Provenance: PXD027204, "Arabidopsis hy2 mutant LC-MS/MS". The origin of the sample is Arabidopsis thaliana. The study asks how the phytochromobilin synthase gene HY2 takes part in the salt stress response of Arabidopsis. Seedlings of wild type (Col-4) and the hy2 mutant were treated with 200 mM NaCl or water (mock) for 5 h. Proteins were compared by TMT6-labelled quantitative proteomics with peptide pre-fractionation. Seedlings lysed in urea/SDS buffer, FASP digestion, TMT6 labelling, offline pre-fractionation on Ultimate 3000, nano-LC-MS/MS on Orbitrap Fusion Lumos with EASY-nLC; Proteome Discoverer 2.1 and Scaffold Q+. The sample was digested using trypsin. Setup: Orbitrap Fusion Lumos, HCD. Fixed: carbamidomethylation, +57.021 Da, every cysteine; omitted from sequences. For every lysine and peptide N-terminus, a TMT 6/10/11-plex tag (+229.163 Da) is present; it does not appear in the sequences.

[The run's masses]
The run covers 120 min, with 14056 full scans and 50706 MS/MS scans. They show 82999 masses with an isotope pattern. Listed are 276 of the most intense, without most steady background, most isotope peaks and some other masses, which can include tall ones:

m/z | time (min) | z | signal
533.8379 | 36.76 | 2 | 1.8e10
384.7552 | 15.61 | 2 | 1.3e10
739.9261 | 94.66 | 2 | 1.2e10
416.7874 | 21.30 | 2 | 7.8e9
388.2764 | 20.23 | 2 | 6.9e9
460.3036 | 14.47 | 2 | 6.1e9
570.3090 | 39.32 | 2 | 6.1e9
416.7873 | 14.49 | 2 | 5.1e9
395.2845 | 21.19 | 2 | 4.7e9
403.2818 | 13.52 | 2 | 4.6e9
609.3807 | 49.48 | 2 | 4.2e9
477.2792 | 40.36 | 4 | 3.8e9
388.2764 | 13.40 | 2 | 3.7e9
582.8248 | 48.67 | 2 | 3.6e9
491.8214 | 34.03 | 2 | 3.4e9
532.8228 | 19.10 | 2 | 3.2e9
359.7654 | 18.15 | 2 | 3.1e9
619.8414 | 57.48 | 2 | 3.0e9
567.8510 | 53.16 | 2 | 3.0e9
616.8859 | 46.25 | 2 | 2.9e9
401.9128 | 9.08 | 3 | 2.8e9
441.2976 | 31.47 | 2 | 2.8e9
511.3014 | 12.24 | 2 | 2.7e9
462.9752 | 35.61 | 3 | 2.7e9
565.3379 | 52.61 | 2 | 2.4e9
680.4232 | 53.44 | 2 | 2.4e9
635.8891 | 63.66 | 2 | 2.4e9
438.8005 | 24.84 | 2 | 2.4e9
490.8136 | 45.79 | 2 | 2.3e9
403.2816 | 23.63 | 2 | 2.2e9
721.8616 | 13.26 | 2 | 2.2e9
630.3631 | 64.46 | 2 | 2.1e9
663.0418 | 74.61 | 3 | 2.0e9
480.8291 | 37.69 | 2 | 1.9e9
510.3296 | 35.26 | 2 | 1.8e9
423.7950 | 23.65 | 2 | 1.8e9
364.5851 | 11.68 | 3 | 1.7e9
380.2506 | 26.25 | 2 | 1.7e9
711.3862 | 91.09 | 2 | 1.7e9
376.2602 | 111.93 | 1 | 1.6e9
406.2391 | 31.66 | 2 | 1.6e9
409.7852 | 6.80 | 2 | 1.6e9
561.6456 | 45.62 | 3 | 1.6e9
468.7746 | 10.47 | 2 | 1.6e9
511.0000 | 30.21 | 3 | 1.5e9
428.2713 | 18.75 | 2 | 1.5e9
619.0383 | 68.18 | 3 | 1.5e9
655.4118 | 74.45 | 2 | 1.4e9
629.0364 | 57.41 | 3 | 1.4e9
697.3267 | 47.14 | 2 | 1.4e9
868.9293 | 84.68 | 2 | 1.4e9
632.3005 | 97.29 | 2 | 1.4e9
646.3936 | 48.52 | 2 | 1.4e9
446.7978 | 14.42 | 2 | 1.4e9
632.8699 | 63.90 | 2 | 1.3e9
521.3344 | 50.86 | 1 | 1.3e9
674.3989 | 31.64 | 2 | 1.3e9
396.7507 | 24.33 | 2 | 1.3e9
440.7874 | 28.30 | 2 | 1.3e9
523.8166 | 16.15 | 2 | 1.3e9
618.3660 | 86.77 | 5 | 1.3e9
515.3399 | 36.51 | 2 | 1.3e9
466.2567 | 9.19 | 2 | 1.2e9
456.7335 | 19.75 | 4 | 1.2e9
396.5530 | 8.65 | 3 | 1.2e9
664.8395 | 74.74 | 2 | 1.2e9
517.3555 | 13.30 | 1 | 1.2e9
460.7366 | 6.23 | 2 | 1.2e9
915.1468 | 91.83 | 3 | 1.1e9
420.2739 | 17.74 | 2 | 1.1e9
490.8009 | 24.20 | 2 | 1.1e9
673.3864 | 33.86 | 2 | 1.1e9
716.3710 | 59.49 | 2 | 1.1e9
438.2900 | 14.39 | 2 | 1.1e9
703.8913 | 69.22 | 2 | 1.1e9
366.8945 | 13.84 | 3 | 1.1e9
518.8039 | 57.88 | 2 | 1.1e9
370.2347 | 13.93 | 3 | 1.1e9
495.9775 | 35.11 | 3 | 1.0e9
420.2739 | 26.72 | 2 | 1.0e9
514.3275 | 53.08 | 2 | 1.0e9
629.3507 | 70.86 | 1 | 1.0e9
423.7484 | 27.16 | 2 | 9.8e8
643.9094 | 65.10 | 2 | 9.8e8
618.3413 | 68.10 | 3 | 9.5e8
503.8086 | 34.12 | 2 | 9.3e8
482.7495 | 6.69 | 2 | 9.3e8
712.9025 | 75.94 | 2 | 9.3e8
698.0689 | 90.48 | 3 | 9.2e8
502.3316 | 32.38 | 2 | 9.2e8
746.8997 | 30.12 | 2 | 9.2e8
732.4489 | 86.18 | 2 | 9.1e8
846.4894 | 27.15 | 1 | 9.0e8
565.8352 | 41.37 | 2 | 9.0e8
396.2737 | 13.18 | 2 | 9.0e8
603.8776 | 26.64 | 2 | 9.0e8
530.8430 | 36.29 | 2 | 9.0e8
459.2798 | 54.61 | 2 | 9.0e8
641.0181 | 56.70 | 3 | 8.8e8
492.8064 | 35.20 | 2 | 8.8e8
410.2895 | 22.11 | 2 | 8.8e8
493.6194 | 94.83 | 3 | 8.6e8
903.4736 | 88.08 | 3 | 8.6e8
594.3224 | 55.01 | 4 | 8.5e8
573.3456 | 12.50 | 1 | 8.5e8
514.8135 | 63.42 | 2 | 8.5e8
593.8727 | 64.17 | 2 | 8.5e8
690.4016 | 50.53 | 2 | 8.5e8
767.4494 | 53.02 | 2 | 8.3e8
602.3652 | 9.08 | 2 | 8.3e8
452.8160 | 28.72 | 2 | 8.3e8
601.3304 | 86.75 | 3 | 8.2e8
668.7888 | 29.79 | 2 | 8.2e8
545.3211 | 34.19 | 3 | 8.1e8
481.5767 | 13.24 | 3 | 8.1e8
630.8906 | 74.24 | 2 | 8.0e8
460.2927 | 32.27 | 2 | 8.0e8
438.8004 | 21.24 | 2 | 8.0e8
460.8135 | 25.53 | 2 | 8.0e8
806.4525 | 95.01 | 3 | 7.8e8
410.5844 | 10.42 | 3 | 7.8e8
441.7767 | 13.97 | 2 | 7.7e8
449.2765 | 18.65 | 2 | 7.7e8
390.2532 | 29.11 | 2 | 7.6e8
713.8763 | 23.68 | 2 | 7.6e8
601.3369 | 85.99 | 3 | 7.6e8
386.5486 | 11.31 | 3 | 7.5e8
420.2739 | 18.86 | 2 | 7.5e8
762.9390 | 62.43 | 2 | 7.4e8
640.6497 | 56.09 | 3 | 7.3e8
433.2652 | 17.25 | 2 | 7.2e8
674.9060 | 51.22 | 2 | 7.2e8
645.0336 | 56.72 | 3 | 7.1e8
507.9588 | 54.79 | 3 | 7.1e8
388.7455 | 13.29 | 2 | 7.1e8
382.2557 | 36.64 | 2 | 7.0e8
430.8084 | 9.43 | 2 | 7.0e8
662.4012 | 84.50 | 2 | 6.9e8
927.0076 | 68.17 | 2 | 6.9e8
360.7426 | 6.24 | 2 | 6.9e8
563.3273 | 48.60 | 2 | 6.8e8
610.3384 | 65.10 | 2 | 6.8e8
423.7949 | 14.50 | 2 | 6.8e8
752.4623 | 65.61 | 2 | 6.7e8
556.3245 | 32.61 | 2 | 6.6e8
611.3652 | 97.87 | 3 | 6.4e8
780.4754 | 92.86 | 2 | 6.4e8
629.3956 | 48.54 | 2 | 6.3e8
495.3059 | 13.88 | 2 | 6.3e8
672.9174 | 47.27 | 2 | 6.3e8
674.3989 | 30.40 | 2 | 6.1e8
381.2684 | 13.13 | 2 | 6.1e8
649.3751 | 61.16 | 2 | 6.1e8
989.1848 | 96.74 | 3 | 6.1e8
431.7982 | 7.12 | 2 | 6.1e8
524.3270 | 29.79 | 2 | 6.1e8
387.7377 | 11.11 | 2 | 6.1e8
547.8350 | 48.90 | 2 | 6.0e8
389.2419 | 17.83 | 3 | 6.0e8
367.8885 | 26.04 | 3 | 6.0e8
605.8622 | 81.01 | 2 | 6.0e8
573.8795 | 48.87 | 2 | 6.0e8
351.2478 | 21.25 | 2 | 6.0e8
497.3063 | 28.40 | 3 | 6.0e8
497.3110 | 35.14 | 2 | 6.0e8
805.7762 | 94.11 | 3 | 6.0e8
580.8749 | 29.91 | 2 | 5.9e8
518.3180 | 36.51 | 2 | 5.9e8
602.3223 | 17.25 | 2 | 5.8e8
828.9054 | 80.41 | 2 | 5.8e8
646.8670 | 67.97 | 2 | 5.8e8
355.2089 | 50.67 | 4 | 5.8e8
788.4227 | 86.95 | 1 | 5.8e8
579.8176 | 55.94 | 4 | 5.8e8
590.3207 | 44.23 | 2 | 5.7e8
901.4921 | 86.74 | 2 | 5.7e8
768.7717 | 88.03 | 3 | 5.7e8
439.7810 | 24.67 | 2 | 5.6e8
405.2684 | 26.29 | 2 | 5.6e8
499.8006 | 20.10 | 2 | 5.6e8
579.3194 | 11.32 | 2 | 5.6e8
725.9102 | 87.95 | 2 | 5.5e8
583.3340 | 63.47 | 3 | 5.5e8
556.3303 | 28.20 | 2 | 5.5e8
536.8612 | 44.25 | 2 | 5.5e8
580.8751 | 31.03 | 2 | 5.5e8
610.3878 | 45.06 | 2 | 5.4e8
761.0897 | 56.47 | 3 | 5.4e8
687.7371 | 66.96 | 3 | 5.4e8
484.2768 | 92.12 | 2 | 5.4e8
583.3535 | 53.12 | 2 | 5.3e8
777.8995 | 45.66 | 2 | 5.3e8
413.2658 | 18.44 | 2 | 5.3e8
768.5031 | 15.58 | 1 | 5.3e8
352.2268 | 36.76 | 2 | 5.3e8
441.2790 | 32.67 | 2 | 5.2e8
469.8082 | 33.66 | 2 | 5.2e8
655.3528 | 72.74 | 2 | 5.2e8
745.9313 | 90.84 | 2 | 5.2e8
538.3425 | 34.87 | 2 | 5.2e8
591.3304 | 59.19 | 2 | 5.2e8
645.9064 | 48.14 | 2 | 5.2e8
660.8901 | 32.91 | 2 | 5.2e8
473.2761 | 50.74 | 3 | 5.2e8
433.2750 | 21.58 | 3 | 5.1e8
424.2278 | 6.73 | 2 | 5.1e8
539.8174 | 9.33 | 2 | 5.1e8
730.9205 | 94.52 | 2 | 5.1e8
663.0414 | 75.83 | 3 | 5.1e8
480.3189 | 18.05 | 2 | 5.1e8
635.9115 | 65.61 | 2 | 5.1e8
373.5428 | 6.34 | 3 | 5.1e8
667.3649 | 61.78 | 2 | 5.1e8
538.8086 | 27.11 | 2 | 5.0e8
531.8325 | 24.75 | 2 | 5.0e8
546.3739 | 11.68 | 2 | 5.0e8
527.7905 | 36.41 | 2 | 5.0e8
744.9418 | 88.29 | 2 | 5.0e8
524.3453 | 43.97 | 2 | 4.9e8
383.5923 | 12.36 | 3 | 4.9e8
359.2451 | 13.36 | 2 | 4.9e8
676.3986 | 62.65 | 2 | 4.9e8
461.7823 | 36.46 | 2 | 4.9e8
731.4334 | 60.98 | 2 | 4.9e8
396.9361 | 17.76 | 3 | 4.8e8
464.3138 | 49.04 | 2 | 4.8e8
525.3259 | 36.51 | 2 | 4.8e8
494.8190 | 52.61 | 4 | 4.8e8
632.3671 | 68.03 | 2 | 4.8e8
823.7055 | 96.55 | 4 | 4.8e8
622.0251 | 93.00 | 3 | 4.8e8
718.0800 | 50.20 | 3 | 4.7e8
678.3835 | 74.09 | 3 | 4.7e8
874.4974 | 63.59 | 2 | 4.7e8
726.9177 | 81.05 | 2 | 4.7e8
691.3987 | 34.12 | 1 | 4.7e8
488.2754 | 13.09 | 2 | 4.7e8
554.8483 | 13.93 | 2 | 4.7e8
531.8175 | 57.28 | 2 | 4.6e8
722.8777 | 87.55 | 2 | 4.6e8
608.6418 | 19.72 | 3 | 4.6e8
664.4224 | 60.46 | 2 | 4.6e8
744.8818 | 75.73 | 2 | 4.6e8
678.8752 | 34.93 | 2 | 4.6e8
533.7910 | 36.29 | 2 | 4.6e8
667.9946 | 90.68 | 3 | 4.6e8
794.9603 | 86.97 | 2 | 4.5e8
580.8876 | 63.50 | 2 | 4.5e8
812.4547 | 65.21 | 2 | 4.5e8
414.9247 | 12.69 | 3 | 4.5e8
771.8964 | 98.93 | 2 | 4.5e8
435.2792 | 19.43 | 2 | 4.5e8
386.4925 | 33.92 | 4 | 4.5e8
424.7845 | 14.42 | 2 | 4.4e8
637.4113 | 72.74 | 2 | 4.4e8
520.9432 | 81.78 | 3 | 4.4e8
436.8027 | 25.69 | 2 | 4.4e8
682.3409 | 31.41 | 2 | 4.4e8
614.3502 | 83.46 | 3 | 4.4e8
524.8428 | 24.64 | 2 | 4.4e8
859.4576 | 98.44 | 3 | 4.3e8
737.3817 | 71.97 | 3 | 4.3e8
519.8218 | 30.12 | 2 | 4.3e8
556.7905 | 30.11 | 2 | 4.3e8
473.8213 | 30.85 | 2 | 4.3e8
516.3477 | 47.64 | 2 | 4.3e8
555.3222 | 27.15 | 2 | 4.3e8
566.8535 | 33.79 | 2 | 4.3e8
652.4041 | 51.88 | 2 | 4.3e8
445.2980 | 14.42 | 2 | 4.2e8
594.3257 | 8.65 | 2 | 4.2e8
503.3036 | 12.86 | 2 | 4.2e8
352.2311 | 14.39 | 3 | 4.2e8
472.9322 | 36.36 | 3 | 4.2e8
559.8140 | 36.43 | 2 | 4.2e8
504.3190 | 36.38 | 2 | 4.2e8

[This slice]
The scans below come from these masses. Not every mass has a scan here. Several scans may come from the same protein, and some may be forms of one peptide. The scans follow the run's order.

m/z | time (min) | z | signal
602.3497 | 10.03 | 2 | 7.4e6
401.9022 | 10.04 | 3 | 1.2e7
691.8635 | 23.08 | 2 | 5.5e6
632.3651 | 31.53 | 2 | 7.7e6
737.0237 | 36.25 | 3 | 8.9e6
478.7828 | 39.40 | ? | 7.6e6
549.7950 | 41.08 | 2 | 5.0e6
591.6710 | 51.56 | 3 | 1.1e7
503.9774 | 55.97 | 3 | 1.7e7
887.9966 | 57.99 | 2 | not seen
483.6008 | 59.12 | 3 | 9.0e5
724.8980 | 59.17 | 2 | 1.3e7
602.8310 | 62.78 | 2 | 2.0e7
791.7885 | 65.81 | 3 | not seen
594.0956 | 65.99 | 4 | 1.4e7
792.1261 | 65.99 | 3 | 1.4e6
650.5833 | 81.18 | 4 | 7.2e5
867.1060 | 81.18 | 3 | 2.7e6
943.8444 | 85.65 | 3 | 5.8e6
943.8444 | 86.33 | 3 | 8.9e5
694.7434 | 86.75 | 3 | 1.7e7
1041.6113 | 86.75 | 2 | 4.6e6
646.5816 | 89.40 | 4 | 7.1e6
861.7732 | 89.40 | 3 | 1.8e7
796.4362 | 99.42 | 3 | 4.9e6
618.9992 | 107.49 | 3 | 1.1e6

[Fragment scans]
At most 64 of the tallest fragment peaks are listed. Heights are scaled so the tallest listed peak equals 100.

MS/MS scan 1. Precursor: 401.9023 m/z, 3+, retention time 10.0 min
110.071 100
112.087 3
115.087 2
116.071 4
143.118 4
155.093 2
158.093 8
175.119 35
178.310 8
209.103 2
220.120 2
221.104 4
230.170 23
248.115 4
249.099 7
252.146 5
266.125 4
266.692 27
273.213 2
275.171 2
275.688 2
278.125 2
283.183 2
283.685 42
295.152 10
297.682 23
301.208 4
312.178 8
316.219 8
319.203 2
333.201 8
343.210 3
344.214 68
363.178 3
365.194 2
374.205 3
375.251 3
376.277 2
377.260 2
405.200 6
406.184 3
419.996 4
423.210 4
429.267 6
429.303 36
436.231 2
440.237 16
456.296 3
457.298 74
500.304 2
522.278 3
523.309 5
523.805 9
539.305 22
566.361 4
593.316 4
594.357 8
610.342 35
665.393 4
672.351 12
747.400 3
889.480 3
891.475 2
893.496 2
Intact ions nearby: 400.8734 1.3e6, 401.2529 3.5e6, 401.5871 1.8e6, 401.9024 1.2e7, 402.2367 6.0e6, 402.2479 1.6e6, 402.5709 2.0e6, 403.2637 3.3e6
Peak labels: 110.071 (H immonium) | 112.087 (R-NH3 immonium) | 158.093 (y1-NH3) | 175.119 (y1) | 209.103 (internal-HA) | 230.170 (tag ion) | 266.125 (internal-QH) | 295.152 (y2-NH3) | 297.682 (b3++) | 312.178 (y2) | 316.219 (a1) | 333.201 (b4++) | 344.214 (b1) | 365.194 (internal-VQH) | 374.205 (y6++) | 423.210 (y3-NH3) | 429.303 (a2) | 436.231 (internal-HAVQ) | 440.237 (y3) | 457.298 (b2) | 522.278 (y4-NH3) | 539.305 (y4) | 566.361 (a3) | 593.316 (y5-NH3) | 594.357 (b3) | 610.342 (y5) | 665.393 (b4) | 747.400 (y6)
Leading candidate: NLHAVQHR (0.99)
Protein: Protein transport protein SEC24 A (SEC24A, Q9SFU0)

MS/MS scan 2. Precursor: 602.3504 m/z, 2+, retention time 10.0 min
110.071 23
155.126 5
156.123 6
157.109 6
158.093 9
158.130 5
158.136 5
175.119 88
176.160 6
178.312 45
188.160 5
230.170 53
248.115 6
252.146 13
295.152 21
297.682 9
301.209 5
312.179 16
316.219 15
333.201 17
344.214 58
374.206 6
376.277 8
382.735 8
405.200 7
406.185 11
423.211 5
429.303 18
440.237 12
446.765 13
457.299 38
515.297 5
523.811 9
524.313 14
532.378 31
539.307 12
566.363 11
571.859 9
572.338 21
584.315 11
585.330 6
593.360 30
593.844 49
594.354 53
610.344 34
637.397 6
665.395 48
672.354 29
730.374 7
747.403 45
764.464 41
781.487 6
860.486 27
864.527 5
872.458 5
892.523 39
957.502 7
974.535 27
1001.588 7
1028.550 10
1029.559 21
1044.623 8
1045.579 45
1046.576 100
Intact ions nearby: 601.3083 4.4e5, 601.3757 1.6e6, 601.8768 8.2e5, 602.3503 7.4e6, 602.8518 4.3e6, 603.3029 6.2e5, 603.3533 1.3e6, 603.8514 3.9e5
Same neutral mass as scan 1, in a different charge state and at about the same time. Recurring here: scan 1's b4++, y1, y2, y3, y4, y5, y6 and y6++.
Peak labels: 110.071 (H immonium) | 157.109 (y1-H2O) | 158.093 (y1-NH3) | 175.119 (y1) | 230.170 (tag ion) | 295.152 (y2-NH3) | 312.179 (y2) | 316.219 (a1) | 333.201 (b4++) | 344.214 (b1) | 374.206 (y6++) | 382.735 (b5++) | 423.211 (y3-NH3) | 429.303 (a2) | 440.237 (y3) | 446.765 (b6++) | 457.299 (b2) | 515.297 (b7++) | 539.307 (y4) | 566.363 (a3) | 594.354 (b3) | 610.344 (y5) | 637.397 (a4) | 665.395 (b4) | 730.374 (y6-NH3) | 747.403 (y6) | 764.464 (b5) | 860.486 (y7) | 864.527 (a6) | 892.523 (b6)
Leading candidate: NLHAVQHR (0.99)
Protein: Protein transport protein SEC24 A (SEC24A, Q9SFU0)

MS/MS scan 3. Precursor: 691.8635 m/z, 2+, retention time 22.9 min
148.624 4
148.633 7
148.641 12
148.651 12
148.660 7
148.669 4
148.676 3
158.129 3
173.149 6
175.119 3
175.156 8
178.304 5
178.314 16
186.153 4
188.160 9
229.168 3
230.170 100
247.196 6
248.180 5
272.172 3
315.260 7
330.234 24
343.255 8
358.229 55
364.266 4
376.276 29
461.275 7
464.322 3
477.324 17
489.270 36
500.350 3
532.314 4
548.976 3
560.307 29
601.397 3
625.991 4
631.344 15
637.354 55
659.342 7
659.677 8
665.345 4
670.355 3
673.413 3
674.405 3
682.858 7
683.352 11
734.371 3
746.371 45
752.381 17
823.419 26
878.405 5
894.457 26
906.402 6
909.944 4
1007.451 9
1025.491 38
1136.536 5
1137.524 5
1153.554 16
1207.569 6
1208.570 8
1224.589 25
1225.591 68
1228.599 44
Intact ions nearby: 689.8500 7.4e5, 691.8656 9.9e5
Peak labels: 230.170 (tag ion) | 330.234 (a1) | 358.229 (b1) | 376.276 (y1) | 461.275 (a2) | 477.324 (y2) | 489.270 (b2) | 532.314 (a3) | 560.307 (b3) | 631.344 (b4) | 637.354 (y3) | 682.858 (p-H2O++) | 683.352 (p-NH3++) | 734.371 (y4-H2O) | 746.371 (b5) | 752.381 (y4) | 823.419 (y5) | 878.405 (a6) | 894.457 (y6) | 906.402 (b6) | 1007.451 (b7) | 1025.491 (y7)
Leading candidate: QMAADCTK (0.99)
Protein: Protein transport protein SEC24 A (SEC24A, Q9SFU0)

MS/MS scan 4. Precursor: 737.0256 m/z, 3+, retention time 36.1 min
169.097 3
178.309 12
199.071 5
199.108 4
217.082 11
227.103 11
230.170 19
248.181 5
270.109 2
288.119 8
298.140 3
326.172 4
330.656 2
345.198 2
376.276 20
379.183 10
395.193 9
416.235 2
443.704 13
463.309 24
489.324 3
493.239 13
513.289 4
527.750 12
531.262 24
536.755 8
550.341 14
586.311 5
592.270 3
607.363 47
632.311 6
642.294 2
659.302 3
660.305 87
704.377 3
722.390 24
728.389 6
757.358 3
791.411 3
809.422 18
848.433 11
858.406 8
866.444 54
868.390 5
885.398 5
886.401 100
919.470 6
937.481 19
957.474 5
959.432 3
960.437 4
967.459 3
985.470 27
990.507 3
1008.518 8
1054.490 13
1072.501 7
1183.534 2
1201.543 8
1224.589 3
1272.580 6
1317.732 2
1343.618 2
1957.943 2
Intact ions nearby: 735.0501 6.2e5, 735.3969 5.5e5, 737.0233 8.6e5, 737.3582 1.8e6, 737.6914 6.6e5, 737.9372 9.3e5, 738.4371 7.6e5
Peak labels: 199.071 (internal-SE-H2O) | 199.108 (internal-EP-CO) | 217.082 (internal-SE) | 227.103 (internal-EP) | 230.170 (tag ion) | 270.109 (internal-SEA-H2O) | 288.119 (internal-SEA) | 326.172 (internal-PEV) | 345.198 (b1) | 376.276 (y1) | 416.235 (b2) | 463.309 (y2) | 531.262 (b3) | 550.341 (y3) | 607.363 (y4) | 632.311 (a4) | 642.294 (b4-H2O) | 660.305 (b4) | 704.377 (y5-H2O) | 722.390 (y5) | 757.358 (b5) | 791.411 (y6-H2O) | 809.422 (y6) | 848.433 (y7-H2O) | 858.406 (a6) | 866.444 (y7) | 868.390 (b6-H2O) | 886.401 (b6) | 919.470 (y8-H2O) | 937.481 (y8) | 957.474 (a7) | 967.459 (b7-H2O) | 985.470 (b7) | 990.507 (y9-H2O) | 1008.518 (y9) | 1054.490 (b8-H2O) | 1072.501 (b8) | 1183.534 (b9-H2O) | 1201.543 (b9) | 1224.589 (y11) | 1272.580 (b10) | 1343.618 (b11)
Leading candidate: DADEPEVSEAAGSDGSSK (0.99)
Protein: hypothetical protein (AT9943_LOCUS17204, A0A7G2F590)

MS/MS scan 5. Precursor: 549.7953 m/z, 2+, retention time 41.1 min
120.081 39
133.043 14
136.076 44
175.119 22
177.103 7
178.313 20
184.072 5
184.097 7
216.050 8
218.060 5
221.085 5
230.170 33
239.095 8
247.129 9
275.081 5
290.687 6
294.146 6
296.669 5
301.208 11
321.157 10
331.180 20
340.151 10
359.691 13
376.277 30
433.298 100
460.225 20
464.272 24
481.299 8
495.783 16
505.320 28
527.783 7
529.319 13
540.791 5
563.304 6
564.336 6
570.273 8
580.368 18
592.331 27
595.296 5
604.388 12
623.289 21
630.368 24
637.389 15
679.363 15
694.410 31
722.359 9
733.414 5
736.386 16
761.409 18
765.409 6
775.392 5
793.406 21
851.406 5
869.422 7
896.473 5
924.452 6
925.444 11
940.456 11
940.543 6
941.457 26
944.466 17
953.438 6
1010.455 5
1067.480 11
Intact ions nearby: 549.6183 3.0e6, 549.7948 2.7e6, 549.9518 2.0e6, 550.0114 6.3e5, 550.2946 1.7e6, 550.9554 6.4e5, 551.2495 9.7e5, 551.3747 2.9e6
Peak labels: 136.076 (Y immonium) | 175.119 (y1) | 230.170 (tag ion) | 321.157 (y2-NH3) | 529.319 (b3) | 540.791 (p-H2O++) | 570.273 (y4) | 630.368 (b4) | 733.414 (a5) | 761.409 (b5)
Leading candidate: GIETMYR (0.90)
Protein: Probable receptor-like protein kinase At1g30570 (At1g30570, Q9SA72)
Looks chimeric with: AYQSGGCGGFGK, 3+, precursor 549.62. Ions: 376.277 (y1) | 433.298 (y2) | 464.272 (b2) | 580.368 (y3) | 592.331 (b3) | 637.389 (y4) | 679.363 (b4) | 694.410 (y5) | 736.386 (b5) | 793.406 (b6) | 953.438 (b7) | 1010.455 (b8) | 1067.480 (b9)

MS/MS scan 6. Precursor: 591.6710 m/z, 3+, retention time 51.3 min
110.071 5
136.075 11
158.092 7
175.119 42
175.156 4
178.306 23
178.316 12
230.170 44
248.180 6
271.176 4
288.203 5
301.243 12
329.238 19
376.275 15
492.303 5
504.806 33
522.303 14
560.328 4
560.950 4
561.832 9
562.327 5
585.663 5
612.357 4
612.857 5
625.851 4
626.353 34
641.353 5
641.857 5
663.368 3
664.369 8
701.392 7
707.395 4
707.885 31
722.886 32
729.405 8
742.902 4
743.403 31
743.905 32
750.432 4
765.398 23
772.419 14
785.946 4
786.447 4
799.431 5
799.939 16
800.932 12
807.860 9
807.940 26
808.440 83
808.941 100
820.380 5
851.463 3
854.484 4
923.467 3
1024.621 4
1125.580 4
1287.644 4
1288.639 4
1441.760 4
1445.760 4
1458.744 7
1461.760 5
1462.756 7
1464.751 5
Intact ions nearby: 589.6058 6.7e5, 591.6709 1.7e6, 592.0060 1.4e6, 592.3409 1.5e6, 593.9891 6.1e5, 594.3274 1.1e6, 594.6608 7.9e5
Peak labels: 136.075 (Y immonium) | 158.092 (y1-NH3) | 175.119 (y1) | 230.170 (tag ion) | 271.176 (y2-NH3) | 288.203 (y2) | 301.243 (a1) | 329.238 (b1) | 492.303 (b2) | 504.806 (y6++) | 522.303 (y4) | 561.832 (b6++) | 585.663 (p-H2O+++) | 626.353 (b7++) | 641.353 (y9++) | 641.857 (y9++ isotope) | 707.885 (b8++) | 722.886 (y10++) | 743.403 (b9++) | 743.905 (b9++ isotope) | 765.398 (b5) | 799.939 (b10++)
Leading candidate: VYGTDKEYALR (0.99)
Protein: Protein transport protein SEC24 A (SEC24A, Q9SFU0)

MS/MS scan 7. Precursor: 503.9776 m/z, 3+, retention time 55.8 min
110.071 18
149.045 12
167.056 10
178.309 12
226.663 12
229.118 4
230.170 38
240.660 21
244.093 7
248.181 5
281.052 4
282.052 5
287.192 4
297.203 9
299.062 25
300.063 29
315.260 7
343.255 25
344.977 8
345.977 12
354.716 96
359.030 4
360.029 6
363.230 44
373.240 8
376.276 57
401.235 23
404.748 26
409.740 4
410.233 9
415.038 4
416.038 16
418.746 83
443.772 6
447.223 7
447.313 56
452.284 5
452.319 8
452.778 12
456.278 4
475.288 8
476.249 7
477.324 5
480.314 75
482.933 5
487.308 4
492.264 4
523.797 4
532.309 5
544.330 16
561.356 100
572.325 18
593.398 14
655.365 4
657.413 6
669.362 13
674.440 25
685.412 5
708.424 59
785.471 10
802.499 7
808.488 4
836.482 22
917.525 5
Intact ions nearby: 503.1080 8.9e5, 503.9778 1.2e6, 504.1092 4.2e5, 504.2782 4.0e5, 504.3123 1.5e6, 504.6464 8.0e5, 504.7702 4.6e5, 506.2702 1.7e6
Peak labels: 110.071 (H immonium) | 229.118 (internal-LD) | 230.170 (tag ion) | 240.660 (b2++) | 244.093 (internal-DQ) | 297.203 (b3++) | 315.260 (a1) | 343.255 (b1) | 354.716 (b4++) | 376.276 (y1) | 409.740 (b5-H2O++) | 410.233 (b5-NH3++) | 418.746 (b5++) | 447.313 (y2) | 452.319 (a2) | 475.288 (b6++) | 480.314 (b2) | 523.797 (b7-NH3++) | 532.309 (b7++) | 544.330 (y3-NH3) | 561.356 (y3) | 593.398 (b3) | 657.413 (y4-NH3) | 674.440 (y4) | 708.424 (b4) | 785.471 (y5-NH3) | 802.499 (y5) | 808.488 (a5) | 836.482 (b5) | 917.525 (y6)
Leading candidate: IHLDQLNAK (0.99)
Protein: hypothetical protein (AT9943_LOCUS17204, A0A7G2F590)

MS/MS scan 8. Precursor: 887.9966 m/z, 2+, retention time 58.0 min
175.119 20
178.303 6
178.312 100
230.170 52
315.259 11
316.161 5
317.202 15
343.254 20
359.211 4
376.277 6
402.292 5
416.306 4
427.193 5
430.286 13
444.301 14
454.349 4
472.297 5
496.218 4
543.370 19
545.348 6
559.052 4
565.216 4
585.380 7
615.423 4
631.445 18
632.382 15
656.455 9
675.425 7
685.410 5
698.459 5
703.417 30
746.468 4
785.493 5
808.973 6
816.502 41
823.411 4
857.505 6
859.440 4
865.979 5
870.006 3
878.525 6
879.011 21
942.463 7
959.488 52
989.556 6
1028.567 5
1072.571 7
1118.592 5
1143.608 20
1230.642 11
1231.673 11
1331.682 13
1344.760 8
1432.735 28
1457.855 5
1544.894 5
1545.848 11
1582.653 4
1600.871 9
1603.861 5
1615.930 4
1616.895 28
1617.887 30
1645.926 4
Peak labels: 175.119 (y1) | 230.170 (tag ion) | 315.259 (a1) | 316.161 (y3-NH3) | 343.254 (b1) | 416.306 (a2) | 427.193 (internal-PNSQ) | 444.301 (b2) | 545.348 (b3) | 632.382 (b4) | 675.425 (a5) | 685.410 (b5-H2O) | 703.417 (b5) | 816.502 (b6) | 942.463 (y9-NH3) | 959.488 (y9) | 1072.571 (y10) | 1143.608 (y11) | 1230.642 (y12) | 1331.682 (y13) | 1432.735 (y14) | 1600.871 (b14)
Leading candidate: LTTSAIPNSQSLASR (0.99)
Protein: Protein transport protein SEC24 A (SEC24A, Q9SFU0)

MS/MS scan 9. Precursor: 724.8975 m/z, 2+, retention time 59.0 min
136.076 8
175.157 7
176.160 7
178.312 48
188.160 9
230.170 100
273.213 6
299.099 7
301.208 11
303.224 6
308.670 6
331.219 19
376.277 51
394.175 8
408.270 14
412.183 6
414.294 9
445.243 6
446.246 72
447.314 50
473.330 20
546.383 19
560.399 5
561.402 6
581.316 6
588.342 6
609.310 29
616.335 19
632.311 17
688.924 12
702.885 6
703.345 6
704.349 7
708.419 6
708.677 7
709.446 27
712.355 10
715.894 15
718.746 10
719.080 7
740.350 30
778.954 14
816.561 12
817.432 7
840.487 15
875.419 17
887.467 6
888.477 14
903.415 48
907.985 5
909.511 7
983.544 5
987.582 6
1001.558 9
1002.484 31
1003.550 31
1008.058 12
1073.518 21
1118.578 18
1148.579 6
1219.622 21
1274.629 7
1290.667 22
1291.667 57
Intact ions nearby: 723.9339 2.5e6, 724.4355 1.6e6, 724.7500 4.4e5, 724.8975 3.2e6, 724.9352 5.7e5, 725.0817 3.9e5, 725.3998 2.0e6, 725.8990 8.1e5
Peak labels: 136.076 (Y immonium) | 230.170 (tag ion) | 303.224 (a1) | 331.219 (b1) | 376.277 (y1) | 446.246 (b2) | 447.314 (y2) | 546.383 (y3) | 581.316 (a3) | 609.310 (b3) | 709.446 (y4) | 712.355 (a4) | 715.894 (p-H2O++) | 740.350 (b4) | 840.487 (y5) | 875.419 (a5) | 903.415 (b5) | 1002.484 (b6) | 1003.550 (y6) | 1073.518 (b7) | 1118.578 (y7)
Leading candidate: TDYMYVAK (0.99)
Protein: Methionine aminotransferase BCAT4 (BCAT4, Q9LE06) (or a close relative)
Looks chimeric with: SEADALAIAK, 2+, precursor 723.93. Ions: 560.399 (y3) | 632.311 (b4) | 703.345 (b5) | 887.467 (b7)

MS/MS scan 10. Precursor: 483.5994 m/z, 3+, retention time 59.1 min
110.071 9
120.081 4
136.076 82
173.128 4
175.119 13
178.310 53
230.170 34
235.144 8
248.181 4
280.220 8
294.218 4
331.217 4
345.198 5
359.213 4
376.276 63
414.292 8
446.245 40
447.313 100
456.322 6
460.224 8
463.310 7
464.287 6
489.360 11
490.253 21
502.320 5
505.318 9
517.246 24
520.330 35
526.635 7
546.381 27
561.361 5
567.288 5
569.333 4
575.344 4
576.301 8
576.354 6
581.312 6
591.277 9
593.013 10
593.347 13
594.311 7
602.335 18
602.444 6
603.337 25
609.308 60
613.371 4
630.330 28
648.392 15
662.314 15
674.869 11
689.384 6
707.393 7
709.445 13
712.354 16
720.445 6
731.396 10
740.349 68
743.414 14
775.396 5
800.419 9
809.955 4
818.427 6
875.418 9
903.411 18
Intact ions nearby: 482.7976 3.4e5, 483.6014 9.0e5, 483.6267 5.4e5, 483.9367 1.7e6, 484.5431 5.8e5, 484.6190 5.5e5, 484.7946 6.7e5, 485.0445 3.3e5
The same neutral mass as scan 9, at another charge and at about the same time. Recurring here: scan 9's b2, b3, b4, b5, y1, y2, y3 and y4.
Peak labels: 136.076 (Y immonium) | 230.170 (tag ion) | 331.217 (b1) | 376.276 (y1) | 446.245 (b2) | 447.313 (y2) | 546.381 (y3) | 581.312 (a3) | 609.308 (b3) | 709.445 (y4) | 712.354 (a4) | 740.349 (b4) | 875.418 (a5) | 903.411 (b5)
Leading candidate: TDYMYVAK (0.99)
Protein: Methionine aminotransferase BCAT4 (BCAT4, Q9LE06) (or a close relative)
Looks chimeric with: EMIQSLGSK, 3+, precursor 484.28. Ions: 463.310 (y2) | 490.253 (b2) | 520.330 (y3) | 603.337 (b3) | 720.445 (y5) | 731.396 (b4) | 818.427 (b5)

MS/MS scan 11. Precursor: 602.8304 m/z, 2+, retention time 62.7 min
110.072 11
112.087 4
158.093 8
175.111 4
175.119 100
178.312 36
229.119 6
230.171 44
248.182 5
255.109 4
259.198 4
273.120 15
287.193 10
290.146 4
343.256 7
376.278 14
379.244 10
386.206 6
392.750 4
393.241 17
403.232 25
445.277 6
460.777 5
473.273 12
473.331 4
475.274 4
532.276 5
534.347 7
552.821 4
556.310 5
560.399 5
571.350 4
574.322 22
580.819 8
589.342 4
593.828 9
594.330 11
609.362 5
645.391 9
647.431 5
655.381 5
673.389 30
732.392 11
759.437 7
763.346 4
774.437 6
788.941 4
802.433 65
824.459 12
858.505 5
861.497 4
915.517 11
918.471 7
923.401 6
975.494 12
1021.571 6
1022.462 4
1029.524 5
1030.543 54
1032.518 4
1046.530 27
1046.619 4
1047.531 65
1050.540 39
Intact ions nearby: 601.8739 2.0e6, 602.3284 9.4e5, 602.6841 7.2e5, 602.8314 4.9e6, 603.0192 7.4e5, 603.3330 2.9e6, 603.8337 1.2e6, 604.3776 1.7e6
Peak labels: 112.087 (R-NH3 immonium) | 158.093 (y1-NH3) | 175.119 (y1) | 229.119 (internal-VE) | 230.171 (tag ion) | 259.198 (a1) | 273.120 (y2-NH3) | 287.193 (b1) | 290.146 (y2) | 386.206 (y3-NH3) | 403.232 (y3) | 445.277 (a2) | 473.273 (b2) | 532.276 (y4) | 556.310 (b3-H2O) | 574.322 (b3) | 593.828 (p-H2O++) | 594.330 (p-H2O++ isotope) | 645.391 (a4) | 655.381 (b4-H2O) | 673.389 (b4) | 732.392 (y6) | 774.437 (a5) | 802.433 (b5) | 915.517 (b6) | 918.471 (y7) | 1030.543 (b7)
Leading candidate: GWTVEIDR (0.99)
Protein: Methionine aminotransferase BCAT4 (BCAT4, Q9LE06)

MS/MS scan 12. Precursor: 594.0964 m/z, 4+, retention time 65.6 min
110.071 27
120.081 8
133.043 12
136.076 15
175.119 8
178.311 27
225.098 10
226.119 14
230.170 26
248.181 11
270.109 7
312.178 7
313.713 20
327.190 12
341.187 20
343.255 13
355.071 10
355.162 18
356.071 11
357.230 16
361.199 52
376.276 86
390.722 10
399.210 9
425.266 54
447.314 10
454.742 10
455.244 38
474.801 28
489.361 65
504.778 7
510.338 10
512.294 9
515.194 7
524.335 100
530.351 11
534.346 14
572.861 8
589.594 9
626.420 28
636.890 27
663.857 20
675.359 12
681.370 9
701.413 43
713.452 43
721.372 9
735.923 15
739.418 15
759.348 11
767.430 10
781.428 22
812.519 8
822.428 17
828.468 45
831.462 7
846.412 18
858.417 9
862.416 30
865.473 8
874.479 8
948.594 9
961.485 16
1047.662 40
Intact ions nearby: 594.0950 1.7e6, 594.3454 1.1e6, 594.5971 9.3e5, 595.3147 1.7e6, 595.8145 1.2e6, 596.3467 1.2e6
Peak labels: 110.071 (H immonium) | 120.081 (F immonium) | 133.043 (C(cam) immonium) | 225.098 (internal-SH) | 226.119 (internal-PQ) | 230.170 (tag ion) | 313.713 (y3++) | 355.162 (internal-PQE) | 357.230 (y4++) | 376.276 (y1) | 425.266 (b3++) | 474.801 (b4++) | 489.361 (y2) | 515.194 (internal-PQEC) | 524.335 (b5++) | 572.861 (b6++) | 589.594 (p-H2O++++) | 626.420 (y3) | 636.890 (b7++) | 663.857 (y9++) | 701.413 (b8++) | 713.452 (y4) | 781.428 (b9++) | 812.519 (y5) | 865.473 (b11-H2O++) | 874.479 (b11++) | 948.594 (b4) | 1047.662 (b5)
Leading candidate: KFDVVPQECVSHIK (0.99)
Protein: hypothetical protein (AXX17_At1g03340, A0A178WEF3)

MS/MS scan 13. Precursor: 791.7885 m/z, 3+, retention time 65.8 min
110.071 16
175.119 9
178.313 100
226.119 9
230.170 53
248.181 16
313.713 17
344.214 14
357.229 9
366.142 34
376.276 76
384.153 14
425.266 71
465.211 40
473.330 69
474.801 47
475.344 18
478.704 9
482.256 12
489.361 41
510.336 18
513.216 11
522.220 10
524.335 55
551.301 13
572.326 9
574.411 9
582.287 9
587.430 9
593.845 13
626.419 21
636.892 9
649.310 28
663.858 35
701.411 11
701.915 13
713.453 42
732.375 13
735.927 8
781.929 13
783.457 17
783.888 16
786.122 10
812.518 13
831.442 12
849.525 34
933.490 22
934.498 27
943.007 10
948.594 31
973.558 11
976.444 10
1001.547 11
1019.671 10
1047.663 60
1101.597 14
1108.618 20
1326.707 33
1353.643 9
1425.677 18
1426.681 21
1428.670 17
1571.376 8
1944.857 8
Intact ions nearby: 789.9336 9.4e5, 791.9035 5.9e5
The same neutral mass as scan 12, in a different charge state and at about the same time. Shared peaks include that scan's y1, y2, y3, y3++, y4, y4++, y5 and y9++.
Peak labels: 110.071 (H immonium) | 226.119 (internal-PQ) | 230.170 (tag ion) | 313.713 (y3++) | 357.229 (y4++) | 376.276 (y1) | 425.266 (b3++) | 474.801 (b4++) | 489.361 (y2) | 524.335 (b5++) | 551.301 (y7++) | 587.430 (b1) | 626.419 (y3) | 636.892 (b7++) | 663.858 (y9++) | 701.411 (b8++) | 701.915 (b8++ isotope) | 713.453 (y4) | 786.122 (p-NH3+++) | 812.518 (y5) | 849.525 (b3) | 934.498 (b12-NH3++) | 943.007 (b12++) | 948.594 (b4) | 1019.671 (a5) | 1047.663 (b5) | 1101.597 (y7) | 1326.707 (y9)
Leading candidate: KFDVVPQECVSHIK (0.99)
Protein: hypothetical protein (AXX17_At1g03340, A0A178WEF3)

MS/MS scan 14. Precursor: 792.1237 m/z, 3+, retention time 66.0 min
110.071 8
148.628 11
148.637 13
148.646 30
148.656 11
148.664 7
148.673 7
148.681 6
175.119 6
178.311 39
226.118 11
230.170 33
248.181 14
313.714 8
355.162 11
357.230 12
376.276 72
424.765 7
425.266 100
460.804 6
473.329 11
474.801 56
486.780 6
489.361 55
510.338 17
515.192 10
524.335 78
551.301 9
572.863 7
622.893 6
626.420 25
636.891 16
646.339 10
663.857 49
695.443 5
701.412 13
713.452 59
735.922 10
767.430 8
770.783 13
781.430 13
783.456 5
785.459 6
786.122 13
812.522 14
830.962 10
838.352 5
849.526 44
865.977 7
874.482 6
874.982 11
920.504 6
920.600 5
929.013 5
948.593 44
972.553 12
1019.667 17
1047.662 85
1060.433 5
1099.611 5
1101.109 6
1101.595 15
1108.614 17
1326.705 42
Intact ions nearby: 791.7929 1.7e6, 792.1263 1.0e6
Peak labels: 110.071 (H immonium) | 226.118 (internal-PQ) | 230.170 (tag ion) | 313.714 (y3++) | 355.162 (internal-PQE) | 357.230 (y4++) | 376.276 (y1) | 425.266 (b3++) | 474.801 (b4++) | 486.780 (y6++) | 489.361 (y2) | 515.192 (internal-PQEC) | 524.335 (b5++) | 551.301 (y7++) | 572.863 (b6++) | 626.420 (y3) | 636.891 (b7++) | 663.857 (y9++) | 695.443 (y4-H2O) | 701.412 (b8++) | 713.452 (y4) | 781.430 (b9++) | 786.122 (p-NH3+++) | 812.522 (y5) | 830.962 (b10++) | 849.526 (b3) | 874.482 (b11++) | 874.982 (b11++ isotope) | 920.600 (a4) | 948.593 (b4) | 972.553 (y6) | 1019.667 (a5) | 1047.662 (b5) | 1101.595 (y7) | 1326.705 (y9)
Leading candidate: KFDVVPQECVSHIK at M+1 (0.99)
Protein: hypothetical protein (AXX17_At1g03340, A0A178WEF3)

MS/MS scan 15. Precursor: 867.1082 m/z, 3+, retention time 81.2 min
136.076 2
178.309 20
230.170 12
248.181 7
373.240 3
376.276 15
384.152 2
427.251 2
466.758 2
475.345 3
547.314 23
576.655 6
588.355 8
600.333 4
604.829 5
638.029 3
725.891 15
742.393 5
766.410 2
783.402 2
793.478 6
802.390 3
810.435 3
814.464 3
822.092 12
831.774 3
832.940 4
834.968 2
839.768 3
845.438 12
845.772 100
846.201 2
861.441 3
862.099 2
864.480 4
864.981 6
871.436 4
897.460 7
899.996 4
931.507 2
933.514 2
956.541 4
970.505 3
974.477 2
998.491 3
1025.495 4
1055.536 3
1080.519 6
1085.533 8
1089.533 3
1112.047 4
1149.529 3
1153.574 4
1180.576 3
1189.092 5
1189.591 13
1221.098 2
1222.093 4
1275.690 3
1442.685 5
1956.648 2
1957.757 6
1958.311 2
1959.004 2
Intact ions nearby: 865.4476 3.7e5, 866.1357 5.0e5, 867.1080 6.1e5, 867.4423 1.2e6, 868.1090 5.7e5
Peak labels: 136.076 (Y immonium) | 230.170 (tag ion) | 376.276 (y1) | 427.251 (b2-CH4SO) | 547.314 (y7++) | 588.355 (y3) | 604.829 (y8++) | 725.891 (y10++) | 742.393 (b5-CH4SO) | 783.402 (y11++) | 814.464 (y5-NH3) | 832.940 (y12++) | 845.772 (p-CH4SO+++) | 871.436 (b6-CH4SO) | 897.460 (y13++) | 970.505 (b7-CH4SO) | 998.491 (y15++) | 1085.533 (b8-CH4SO) | 1112.047 (y17++) | 1149.529 (b8) | 1442.685 (b11-CH4SO)
Leading candidate: M(ox)NLSDEVDLEDYVSRPDK (0.99)
Protein: 26S proteasome regulatory subunit 6B homolog (RPT3, Q9SEI4)

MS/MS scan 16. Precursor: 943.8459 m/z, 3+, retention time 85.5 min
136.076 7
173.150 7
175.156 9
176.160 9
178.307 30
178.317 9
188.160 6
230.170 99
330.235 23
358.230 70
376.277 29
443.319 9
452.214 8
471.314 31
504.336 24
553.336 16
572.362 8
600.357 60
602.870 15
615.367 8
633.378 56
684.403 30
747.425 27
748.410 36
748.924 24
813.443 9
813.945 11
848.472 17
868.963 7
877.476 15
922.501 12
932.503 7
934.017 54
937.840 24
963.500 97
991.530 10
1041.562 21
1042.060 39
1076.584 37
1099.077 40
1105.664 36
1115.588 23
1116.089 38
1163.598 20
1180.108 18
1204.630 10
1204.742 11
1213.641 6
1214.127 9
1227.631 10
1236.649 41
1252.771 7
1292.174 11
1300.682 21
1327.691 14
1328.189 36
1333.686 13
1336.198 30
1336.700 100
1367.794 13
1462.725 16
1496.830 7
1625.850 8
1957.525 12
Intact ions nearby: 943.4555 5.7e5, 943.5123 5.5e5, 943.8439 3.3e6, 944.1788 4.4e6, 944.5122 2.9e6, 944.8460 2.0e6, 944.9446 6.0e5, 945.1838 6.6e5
Peak labels: 136.076 (Y immonium) | 230.170 (tag ion) | 330.235 (a1) | 358.230 (b1) | 376.277 (y1) | 443.319 (a2) | 471.314 (b2) | 504.336 (y2) | 553.336 (y5++) | 572.362 (a3) | 600.357 (b3) | 602.870 (y6++) | 615.367 (y3-H2O) | 633.378 (y3) | 684.403 (y7++) | 747.425 (b4) | 748.410 (y4) | 748.924 (y8++) | 813.443 (y9++) | 813.945 (y9++ isotope) | 848.472 (b5) | 868.963 (y10-NH3++) | 877.476 (y10++) | 934.017 (y11++) | 937.840 (p-H2O+++) | 963.500 (b6) | 991.530 (y12++) | 1041.562 (b13++) | 1042.060 (y13++) | 1076.584 (b7) | 1099.077 (b14++) | 1105.664 (y5) | 1115.588 (y14++) | 1116.089 (y14++ isotope) | 1163.598 (b15++) | 1180.108 (y15++) | 1204.742 (y6) | 1227.631 (b16++) | 1236.649 (y16++) | 1333.686 (b9) | 1367.794 (y7) | 1462.725 (b10) | 1496.830 (y8)
Leading candidate: QLEFTDIQEEYVKDEQK (0.99)
Protein: 26S proteasome regulatory subunit 6B homolog (RPT3, Q9SEI4)

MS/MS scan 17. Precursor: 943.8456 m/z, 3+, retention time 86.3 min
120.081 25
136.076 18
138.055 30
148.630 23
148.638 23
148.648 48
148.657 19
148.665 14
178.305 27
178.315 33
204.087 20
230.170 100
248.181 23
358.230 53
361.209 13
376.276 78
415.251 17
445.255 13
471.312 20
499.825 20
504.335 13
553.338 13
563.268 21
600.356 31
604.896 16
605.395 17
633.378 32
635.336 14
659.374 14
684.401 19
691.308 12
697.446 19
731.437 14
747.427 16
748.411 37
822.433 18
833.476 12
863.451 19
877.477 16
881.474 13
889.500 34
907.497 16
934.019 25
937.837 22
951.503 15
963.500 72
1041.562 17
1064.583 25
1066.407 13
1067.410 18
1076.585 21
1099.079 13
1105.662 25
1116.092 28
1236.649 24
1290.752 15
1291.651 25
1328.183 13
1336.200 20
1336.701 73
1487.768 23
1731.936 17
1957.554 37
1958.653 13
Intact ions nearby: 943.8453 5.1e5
Same precursor as scan 16. The peaks in common include scan 16's y3, y4, y5, y5++, y7++, y10++, y11++ and y16++.
Peak labels: 120.081 (F immonium) | 136.076 (Y immonium) | 230.170 (tag ion) | 358.230 (b1) | 376.276 (y1) | 471.312 (b2) | 504.335 (y2) | 553.338 (y5++) | 600.356 (b3) | 633.378 (y3) | 684.401 (y7++) | 747.427 (b4) | 748.411 (y4) | 877.477 (y10++) | 934.019 (y11++) | 937.837 (p-H2O+++) | 963.500 (b6) | 1041.562 (b13++) | 1076.585 (b7) | 1099.079 (b14++) | 1105.662 (y5) | 1236.649 (y16++)
Leading candidate: QLEFTDIQEEYVKDEQK (0.99)
Protein: 26S proteasome regulatory subunit 6B homolog (RPT3, Q9SEI4)

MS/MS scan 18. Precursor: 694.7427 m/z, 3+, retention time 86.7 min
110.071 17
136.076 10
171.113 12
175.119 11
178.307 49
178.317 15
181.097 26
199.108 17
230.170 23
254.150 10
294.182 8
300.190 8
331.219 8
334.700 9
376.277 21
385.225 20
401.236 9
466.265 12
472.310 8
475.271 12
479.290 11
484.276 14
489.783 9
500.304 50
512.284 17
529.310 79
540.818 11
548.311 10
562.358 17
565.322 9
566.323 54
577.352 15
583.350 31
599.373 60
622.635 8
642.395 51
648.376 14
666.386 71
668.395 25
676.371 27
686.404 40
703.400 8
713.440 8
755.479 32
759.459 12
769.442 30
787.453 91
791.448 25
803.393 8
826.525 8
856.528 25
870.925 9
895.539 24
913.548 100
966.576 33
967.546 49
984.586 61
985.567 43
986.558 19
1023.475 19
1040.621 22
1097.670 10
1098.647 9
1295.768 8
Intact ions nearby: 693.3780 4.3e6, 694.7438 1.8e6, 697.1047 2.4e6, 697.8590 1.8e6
Peak labels: 171.113 (internal-TP-CO) | 175.119 (y1) | 181.097 (internal-TP-H2O) | 199.108 (internal-TP) | 230.170 (tag ion) | 254.150 (internal-PGV) | 401.236 (b2) | 472.310 (a3) | 500.304 (b3) | 512.284 (y5-NH3) | 529.310 (y5) | 599.373 (b4) | 642.395 (y6) | 668.395 (b5-H2O) | 686.404 (b5) | 755.479 (y7) | 759.459 (a6) | 769.442 (b6-H2O) | 787.453 (b6) | 856.528 (y8) | 895.539 (y9-H2O) | 913.548 (y9) | 966.576 (y10-H2O) | 967.546 (b8-H2O) | 984.586 (y10) | 1097.670 (y11) | 1098.647 (b9) | 1295.768 (y13)
Leading candidate: GNVVSTPTIAGTILPGVTR (0.99)
Protein: Methionine aminotransferase BCAT4 (BCAT4, Q9LE06)

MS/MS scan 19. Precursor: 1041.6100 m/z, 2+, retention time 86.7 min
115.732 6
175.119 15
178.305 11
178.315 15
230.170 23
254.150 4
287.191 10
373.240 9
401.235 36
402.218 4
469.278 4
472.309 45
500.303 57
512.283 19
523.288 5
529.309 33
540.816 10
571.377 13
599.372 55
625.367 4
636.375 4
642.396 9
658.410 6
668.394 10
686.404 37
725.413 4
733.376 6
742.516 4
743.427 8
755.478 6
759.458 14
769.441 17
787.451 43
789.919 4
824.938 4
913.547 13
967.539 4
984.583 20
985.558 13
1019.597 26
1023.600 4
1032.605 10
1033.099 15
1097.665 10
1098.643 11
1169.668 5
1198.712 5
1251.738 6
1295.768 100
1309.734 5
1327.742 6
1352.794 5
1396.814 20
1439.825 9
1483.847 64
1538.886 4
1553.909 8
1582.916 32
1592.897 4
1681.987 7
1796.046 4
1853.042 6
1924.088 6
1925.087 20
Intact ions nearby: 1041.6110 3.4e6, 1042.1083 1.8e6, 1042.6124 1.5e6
The same neutral mass as scan 18, at another charge and at about the same time. Shared peaks include scan 18's y1, y5, y6, y7, y9, y10, y11 and y13.
Peak labels: 175.119 (y1) | 230.170 (tag ion) | 254.150 (internal-PGV) | 287.191 (b1) | 373.240 (a2) | 401.235 (b2) | 472.309 (a3) | 500.303 (b3) | 512.283 (y5-NH3) | 529.309 (y5) | 571.377 (a4) | 599.372 (b4) | 625.367 (y6-NH3) | 642.396 (y6) | 658.410 (a5) | 668.394 (b5-H2O) | 686.404 (b5) | 755.478 (y7) | 759.458 (a6) | 769.441 (b6-H2O) | 787.451 (b6) | 913.547 (y9) | 967.539 (b8-H2O) | 984.583 (y10) | 985.558 (b8) | 1032.605 (p-H2O++) | 1033.099 (p-NH3++) | 1097.665 (y11) | 1098.643 (b9) | 1169.668 (b10) | 1198.712 (y12) | 1295.768 (y13) | 1309.734 (b12-H2O) | 1327.742 (b12) | 1396.814 (y14) | 1483.847 (y15) | 1553.909 (b14) | 1582.916 (y16) | 1681.987 (y17)
Leading candidate: GNVVSTPTIAGTILPGVTR (0.99)
Protein: Methionine aminotransferase BCAT4 (BCAT4, Q9LE06)

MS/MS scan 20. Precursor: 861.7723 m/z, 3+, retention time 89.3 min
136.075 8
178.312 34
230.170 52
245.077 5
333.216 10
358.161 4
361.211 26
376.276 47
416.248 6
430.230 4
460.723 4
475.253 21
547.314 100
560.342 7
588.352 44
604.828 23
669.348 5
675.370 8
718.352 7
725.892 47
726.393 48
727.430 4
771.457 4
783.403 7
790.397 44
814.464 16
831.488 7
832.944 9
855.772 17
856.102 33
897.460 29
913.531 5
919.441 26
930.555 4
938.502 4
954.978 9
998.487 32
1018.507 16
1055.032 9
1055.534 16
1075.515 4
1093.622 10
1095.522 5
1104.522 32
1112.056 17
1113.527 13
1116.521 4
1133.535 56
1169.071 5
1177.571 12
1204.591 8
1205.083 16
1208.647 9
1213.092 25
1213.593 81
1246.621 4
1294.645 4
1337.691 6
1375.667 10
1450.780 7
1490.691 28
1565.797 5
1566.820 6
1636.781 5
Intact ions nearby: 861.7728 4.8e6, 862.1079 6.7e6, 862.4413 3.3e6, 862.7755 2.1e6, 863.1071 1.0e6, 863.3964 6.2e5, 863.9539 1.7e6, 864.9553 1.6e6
Compared with scan 15, this peptide measures about 16.01 Da lighter. Recurring here: that scan's y3, y7++, y8++, y10++, y11++, y12++, y13++ and y17++. Shifted by that mass: scan 15's b8 to 1133.535.
Peak labels: 136.075 (Y immonium) | 230.170 (tag ion) | 245.077 (internal-DE) | 333.216 (a1) | 358.161 (internal-DLE) | 361.211 (b1) | 376.276 (y1) | 416.248 (y5++) | 475.253 (b2) | 547.314 (y7++) | 560.342 (a3) | 588.352 (y3) | 604.828 (y8++) | 669.348 (y9++) | 675.370 (b4) | 725.892 (y10++) | 726.393 (y10++ isotope) | 727.430 (y4-NH3) | 783.403 (y11++) | 790.397 (b5) | 814.464 (y5-NH3) | 831.488 (y5) | 832.944 (y12++) | 855.772 (p-H2O+++) | 856.102 (p-NH3+++) | 897.460 (y13++) | 913.531 (y6-NH3) | 919.441 (b6) | 930.555 (y6) | 954.978 (y14++) | 998.487 (b15++) | 1018.507 (b7) | 1055.032 (y16++) | 1055.534 (y16++ isotope) | 1093.622 (y7) | 1095.522 (b17-H2O++) | 1104.522 (b17++) | 1112.056 (y17++) | 1133.535 (b8) | 1208.647 (y8) | 1246.621 (b9) | 1337.691 (y9) | 1375.667 (b10) | 1450.780 (y10) | 1490.691 (b11) | 1565.797 (y11)
Leading candidate: MNLSDEVDLEDYVSRPDK (0.99)
Protein: 26S proteasome regulatory subunit 6B homolog (RPT3, Q9SEI4)

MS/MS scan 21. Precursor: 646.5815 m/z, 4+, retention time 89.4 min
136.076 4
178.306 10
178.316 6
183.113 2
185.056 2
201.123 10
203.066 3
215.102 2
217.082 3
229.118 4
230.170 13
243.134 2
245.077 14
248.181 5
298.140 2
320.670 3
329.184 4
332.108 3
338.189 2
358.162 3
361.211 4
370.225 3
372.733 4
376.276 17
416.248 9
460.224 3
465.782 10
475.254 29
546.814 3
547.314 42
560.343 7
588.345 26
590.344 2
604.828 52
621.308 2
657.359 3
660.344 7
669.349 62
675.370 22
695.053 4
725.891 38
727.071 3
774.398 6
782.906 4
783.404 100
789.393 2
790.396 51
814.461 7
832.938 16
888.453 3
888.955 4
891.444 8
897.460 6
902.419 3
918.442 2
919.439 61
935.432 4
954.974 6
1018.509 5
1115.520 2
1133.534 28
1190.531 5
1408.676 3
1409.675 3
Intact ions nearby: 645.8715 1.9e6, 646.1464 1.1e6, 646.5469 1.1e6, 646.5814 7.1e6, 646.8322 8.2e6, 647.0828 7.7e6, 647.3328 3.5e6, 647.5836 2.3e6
Same neutral mass as scan 20, in a different charge state and at about the same time. Shared peaks include that scan's y7++, y8++, y9++, y10++, y11++, y12++, y13++ and y14++.
Peak labels: 136.076 (Y immonium) | 183.113 (internal-LS-H2O) | 185.056 (internal-SD-H2O) | 201.123 (internal-LS) | 203.066 (internal-SD) | 215.102 (internal-VD) | 217.082 (internal-DE-CO) | 229.118 (internal-EV) | 230.170 (tag ion) | 243.134 (internal-LE) | 245.077 (internal-DE) | 332.108 (internal-SDE) | 358.162 (internal-DLE) | 361.211 (b1) | 372.733 (y4++) | 376.276 (y1) | 416.248 (y5++) | 465.782 (y6++) | 475.254 (b2) | 547.314 (y7++) | 560.343 (a3) | 604.828 (y8++) | 657.359 (b4-H2O) | 660.344 (y9-H2O++) | 669.349 (y9++) | 675.370 (b4) | 725.891 (y10++) | 774.398 (y11-H2O++) | 783.404 (y11++) | 790.396 (b5) | 814.461 (y5-NH3) | 832.938 (y12++) | 888.453 (y13-H2O++) | 888.955 (y13-H2O++ isotope) | 891.444 (a6) | 897.460 (y13++) | 902.419 (b6-NH3) | 919.439 (b6) | 954.974 (y14++) | 1018.509 (b7) | 1115.520 (b8-H2O) | 1133.534 (b8)
Leading candidate: MNLSDEVDLEDYVSRPDK (0.99)
Protein: 26S proteasome regulatory subunit 6B homolog (RPT3, Q9SEI4)

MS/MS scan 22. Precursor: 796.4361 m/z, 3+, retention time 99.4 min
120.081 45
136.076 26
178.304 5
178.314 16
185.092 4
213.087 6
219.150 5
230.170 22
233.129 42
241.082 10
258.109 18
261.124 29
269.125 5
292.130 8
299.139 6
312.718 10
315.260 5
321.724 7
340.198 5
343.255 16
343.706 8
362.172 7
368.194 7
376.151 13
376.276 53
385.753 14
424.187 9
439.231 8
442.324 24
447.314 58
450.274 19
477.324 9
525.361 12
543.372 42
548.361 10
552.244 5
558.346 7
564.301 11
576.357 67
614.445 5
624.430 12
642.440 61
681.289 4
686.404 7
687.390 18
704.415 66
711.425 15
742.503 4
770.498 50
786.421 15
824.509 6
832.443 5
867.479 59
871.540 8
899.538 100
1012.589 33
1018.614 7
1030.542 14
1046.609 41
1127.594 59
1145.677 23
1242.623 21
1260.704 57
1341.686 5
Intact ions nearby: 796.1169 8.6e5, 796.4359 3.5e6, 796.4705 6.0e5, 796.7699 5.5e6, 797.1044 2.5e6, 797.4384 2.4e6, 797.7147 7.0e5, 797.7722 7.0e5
Peak labels: 120.081 (F immonium) | 136.076 (Y immonium) | 185.092 (internal-DP-CO) | 213.087 (internal-DP) | 230.170 (tag ion) | 233.129 (internal-PY-CO) | 258.109 (internal-QE) | 261.124 (internal-PY) | 292.130 (internal-YQ) | 315.260 (a1) | 343.255 (b1) | 343.706 (y4-H2O++) | 362.172 (internal-FVD) | 376.151 (internal-DPY) | 376.276 (y1) | 424.187 (internal-PYY) | 442.324 (b2) | 447.314 (y2) | 525.361 (b3-H2O) | 543.372 (b3) | 552.244 (internal-PYYQ) | 558.346 (y3-H2O) | 564.301 (y7++) | 576.357 (y3) | 614.445 (a4) | 624.430 (b4-H2O) | 642.440 (b4) | 681.289 (internal-PYYQE) | 686.404 (y4-H2O) | 687.390 (y4-NH3) | 704.415 (y4) | 742.503 (a5) | 770.498 (b5) | 867.479 (y5) | 871.540 (a6) | 899.538 (b6) | 1018.614 (a7) | 1030.542 (y6) | 1046.609 (b7) | 1127.594 (y7) | 1145.677 (b8) | 1242.623 (y8) | 1260.704 (b9) | 1341.686 (y9)
Leading candidate: IVTVQEFVDPYYQEAK (0.99)
Protein: hypothetical protein (AT9943_LOCUS17204, A0A7G2F590)

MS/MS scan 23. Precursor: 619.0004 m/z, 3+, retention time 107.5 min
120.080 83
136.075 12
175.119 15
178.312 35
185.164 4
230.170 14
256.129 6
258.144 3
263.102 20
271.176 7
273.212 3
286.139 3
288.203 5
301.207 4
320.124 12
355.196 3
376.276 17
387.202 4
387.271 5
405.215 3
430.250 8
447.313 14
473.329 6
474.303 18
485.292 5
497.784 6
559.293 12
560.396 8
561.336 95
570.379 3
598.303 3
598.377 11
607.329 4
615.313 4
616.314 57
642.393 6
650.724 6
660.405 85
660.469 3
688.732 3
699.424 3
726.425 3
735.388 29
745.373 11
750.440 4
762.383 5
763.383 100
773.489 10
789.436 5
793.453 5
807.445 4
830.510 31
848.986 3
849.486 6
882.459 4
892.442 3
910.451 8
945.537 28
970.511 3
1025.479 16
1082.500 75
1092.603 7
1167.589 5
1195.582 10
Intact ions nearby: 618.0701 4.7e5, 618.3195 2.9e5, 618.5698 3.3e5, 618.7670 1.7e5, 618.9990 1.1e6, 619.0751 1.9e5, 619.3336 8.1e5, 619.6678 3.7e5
Peak labels: no assignments
Leading candidate: unassigned

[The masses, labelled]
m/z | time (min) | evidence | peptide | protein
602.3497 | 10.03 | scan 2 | NLHAVQHR | SEC24A
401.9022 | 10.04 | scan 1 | NLHAVQHR | SEC24A
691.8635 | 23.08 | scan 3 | QMAADCTK | SEC24A
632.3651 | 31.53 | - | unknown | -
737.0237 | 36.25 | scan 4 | DADEPEVSEAAGSDGSSK | hypothetical protein (A0A7G2F590)
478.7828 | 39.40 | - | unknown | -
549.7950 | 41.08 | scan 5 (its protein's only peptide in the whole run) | GIETMYR | At1g30570 (rests on one peptide)
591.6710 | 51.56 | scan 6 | VYGTDKEYALR | SEC24A
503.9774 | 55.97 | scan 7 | IHLDQLNAK | hypothetical protein (A0A7G2F590)
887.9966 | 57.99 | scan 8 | LTTSAIPNSQSLASR | SEC24A
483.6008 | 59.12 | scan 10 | TDYMYVAK | BCAT4 (or a close relative)
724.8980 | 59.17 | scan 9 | TDYMYVAK | BCAT4 (or a close relative)
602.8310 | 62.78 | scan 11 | GWTVEIDR | BCAT4
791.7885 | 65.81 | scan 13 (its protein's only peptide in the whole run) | KFDVVPQECVSHIK | hypothetical protein (A0A178WEF3) (rests on one peptide)
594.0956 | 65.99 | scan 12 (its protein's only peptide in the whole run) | KFDVVPQECVSHIK | hypothetical protein (A0A178WEF3) (rests on one peptide)
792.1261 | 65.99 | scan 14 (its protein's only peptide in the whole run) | KFDVVPQECVSHIK at M+1 | hypothetical protein (A0A178WEF3) (rests on one peptide)
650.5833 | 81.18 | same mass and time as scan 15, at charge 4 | M(ox)NLSDEVDLEDYVSRPDK | RPT3
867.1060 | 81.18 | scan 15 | M(ox)NLSDEVDLEDYVSRPDK | RPT3
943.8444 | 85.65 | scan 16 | QLEFTDIQEEYVKDEQK | RPT3
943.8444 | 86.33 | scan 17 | QLEFTDIQEEYVKDEQK | RPT3
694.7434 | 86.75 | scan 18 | GNVVSTPTIAGTILPGVTR | BCAT4
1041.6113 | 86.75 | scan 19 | GNVVSTPTIAGTILPGVTR | BCAT4
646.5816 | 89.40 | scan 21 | MNLSDEVDLEDYVSRPDK | RPT3
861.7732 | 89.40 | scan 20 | MNLSDEVDLEDYVSRPDK | RPT3
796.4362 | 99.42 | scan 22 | IVTVQEFVDPYYQEAK | hypothetical protein (A0A7G2F590)
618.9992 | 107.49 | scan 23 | unknown | -

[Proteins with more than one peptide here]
- Scans 1, 2, 3, 6 and 8: 4 peptides of Protein transport protein SEC24 A (SEC24A, Q9SFU0). These scans cover residues 323-337, 600-610, 619-626 and 821-828 of its 1038 residues.
- Scans 4, 7 and 22: 3 peptides of hypothetical protein (AT9943_LOCUS17204, A0A7G2F590). These scans cover residues 23-49 and 300-315 of its 437 residues.
- Scans 9, 10, 11, 18 and 19: 3 peptides of Methionine aminotransferase BCAT4 (BCAT4, Q9LE06). These scans cover residues 32-39, 245-263 and 345-352 of its 354 residues. 1 of the peptides could also come from a close relative.
- Scans 15, 16, 17, 20 and 21: 2 peptides of 26S proteasome regulatory subunit 6B homolog (RPT3, Q9SEI4). These scans cover residues 40-56 and 342-359 of its 408 residues.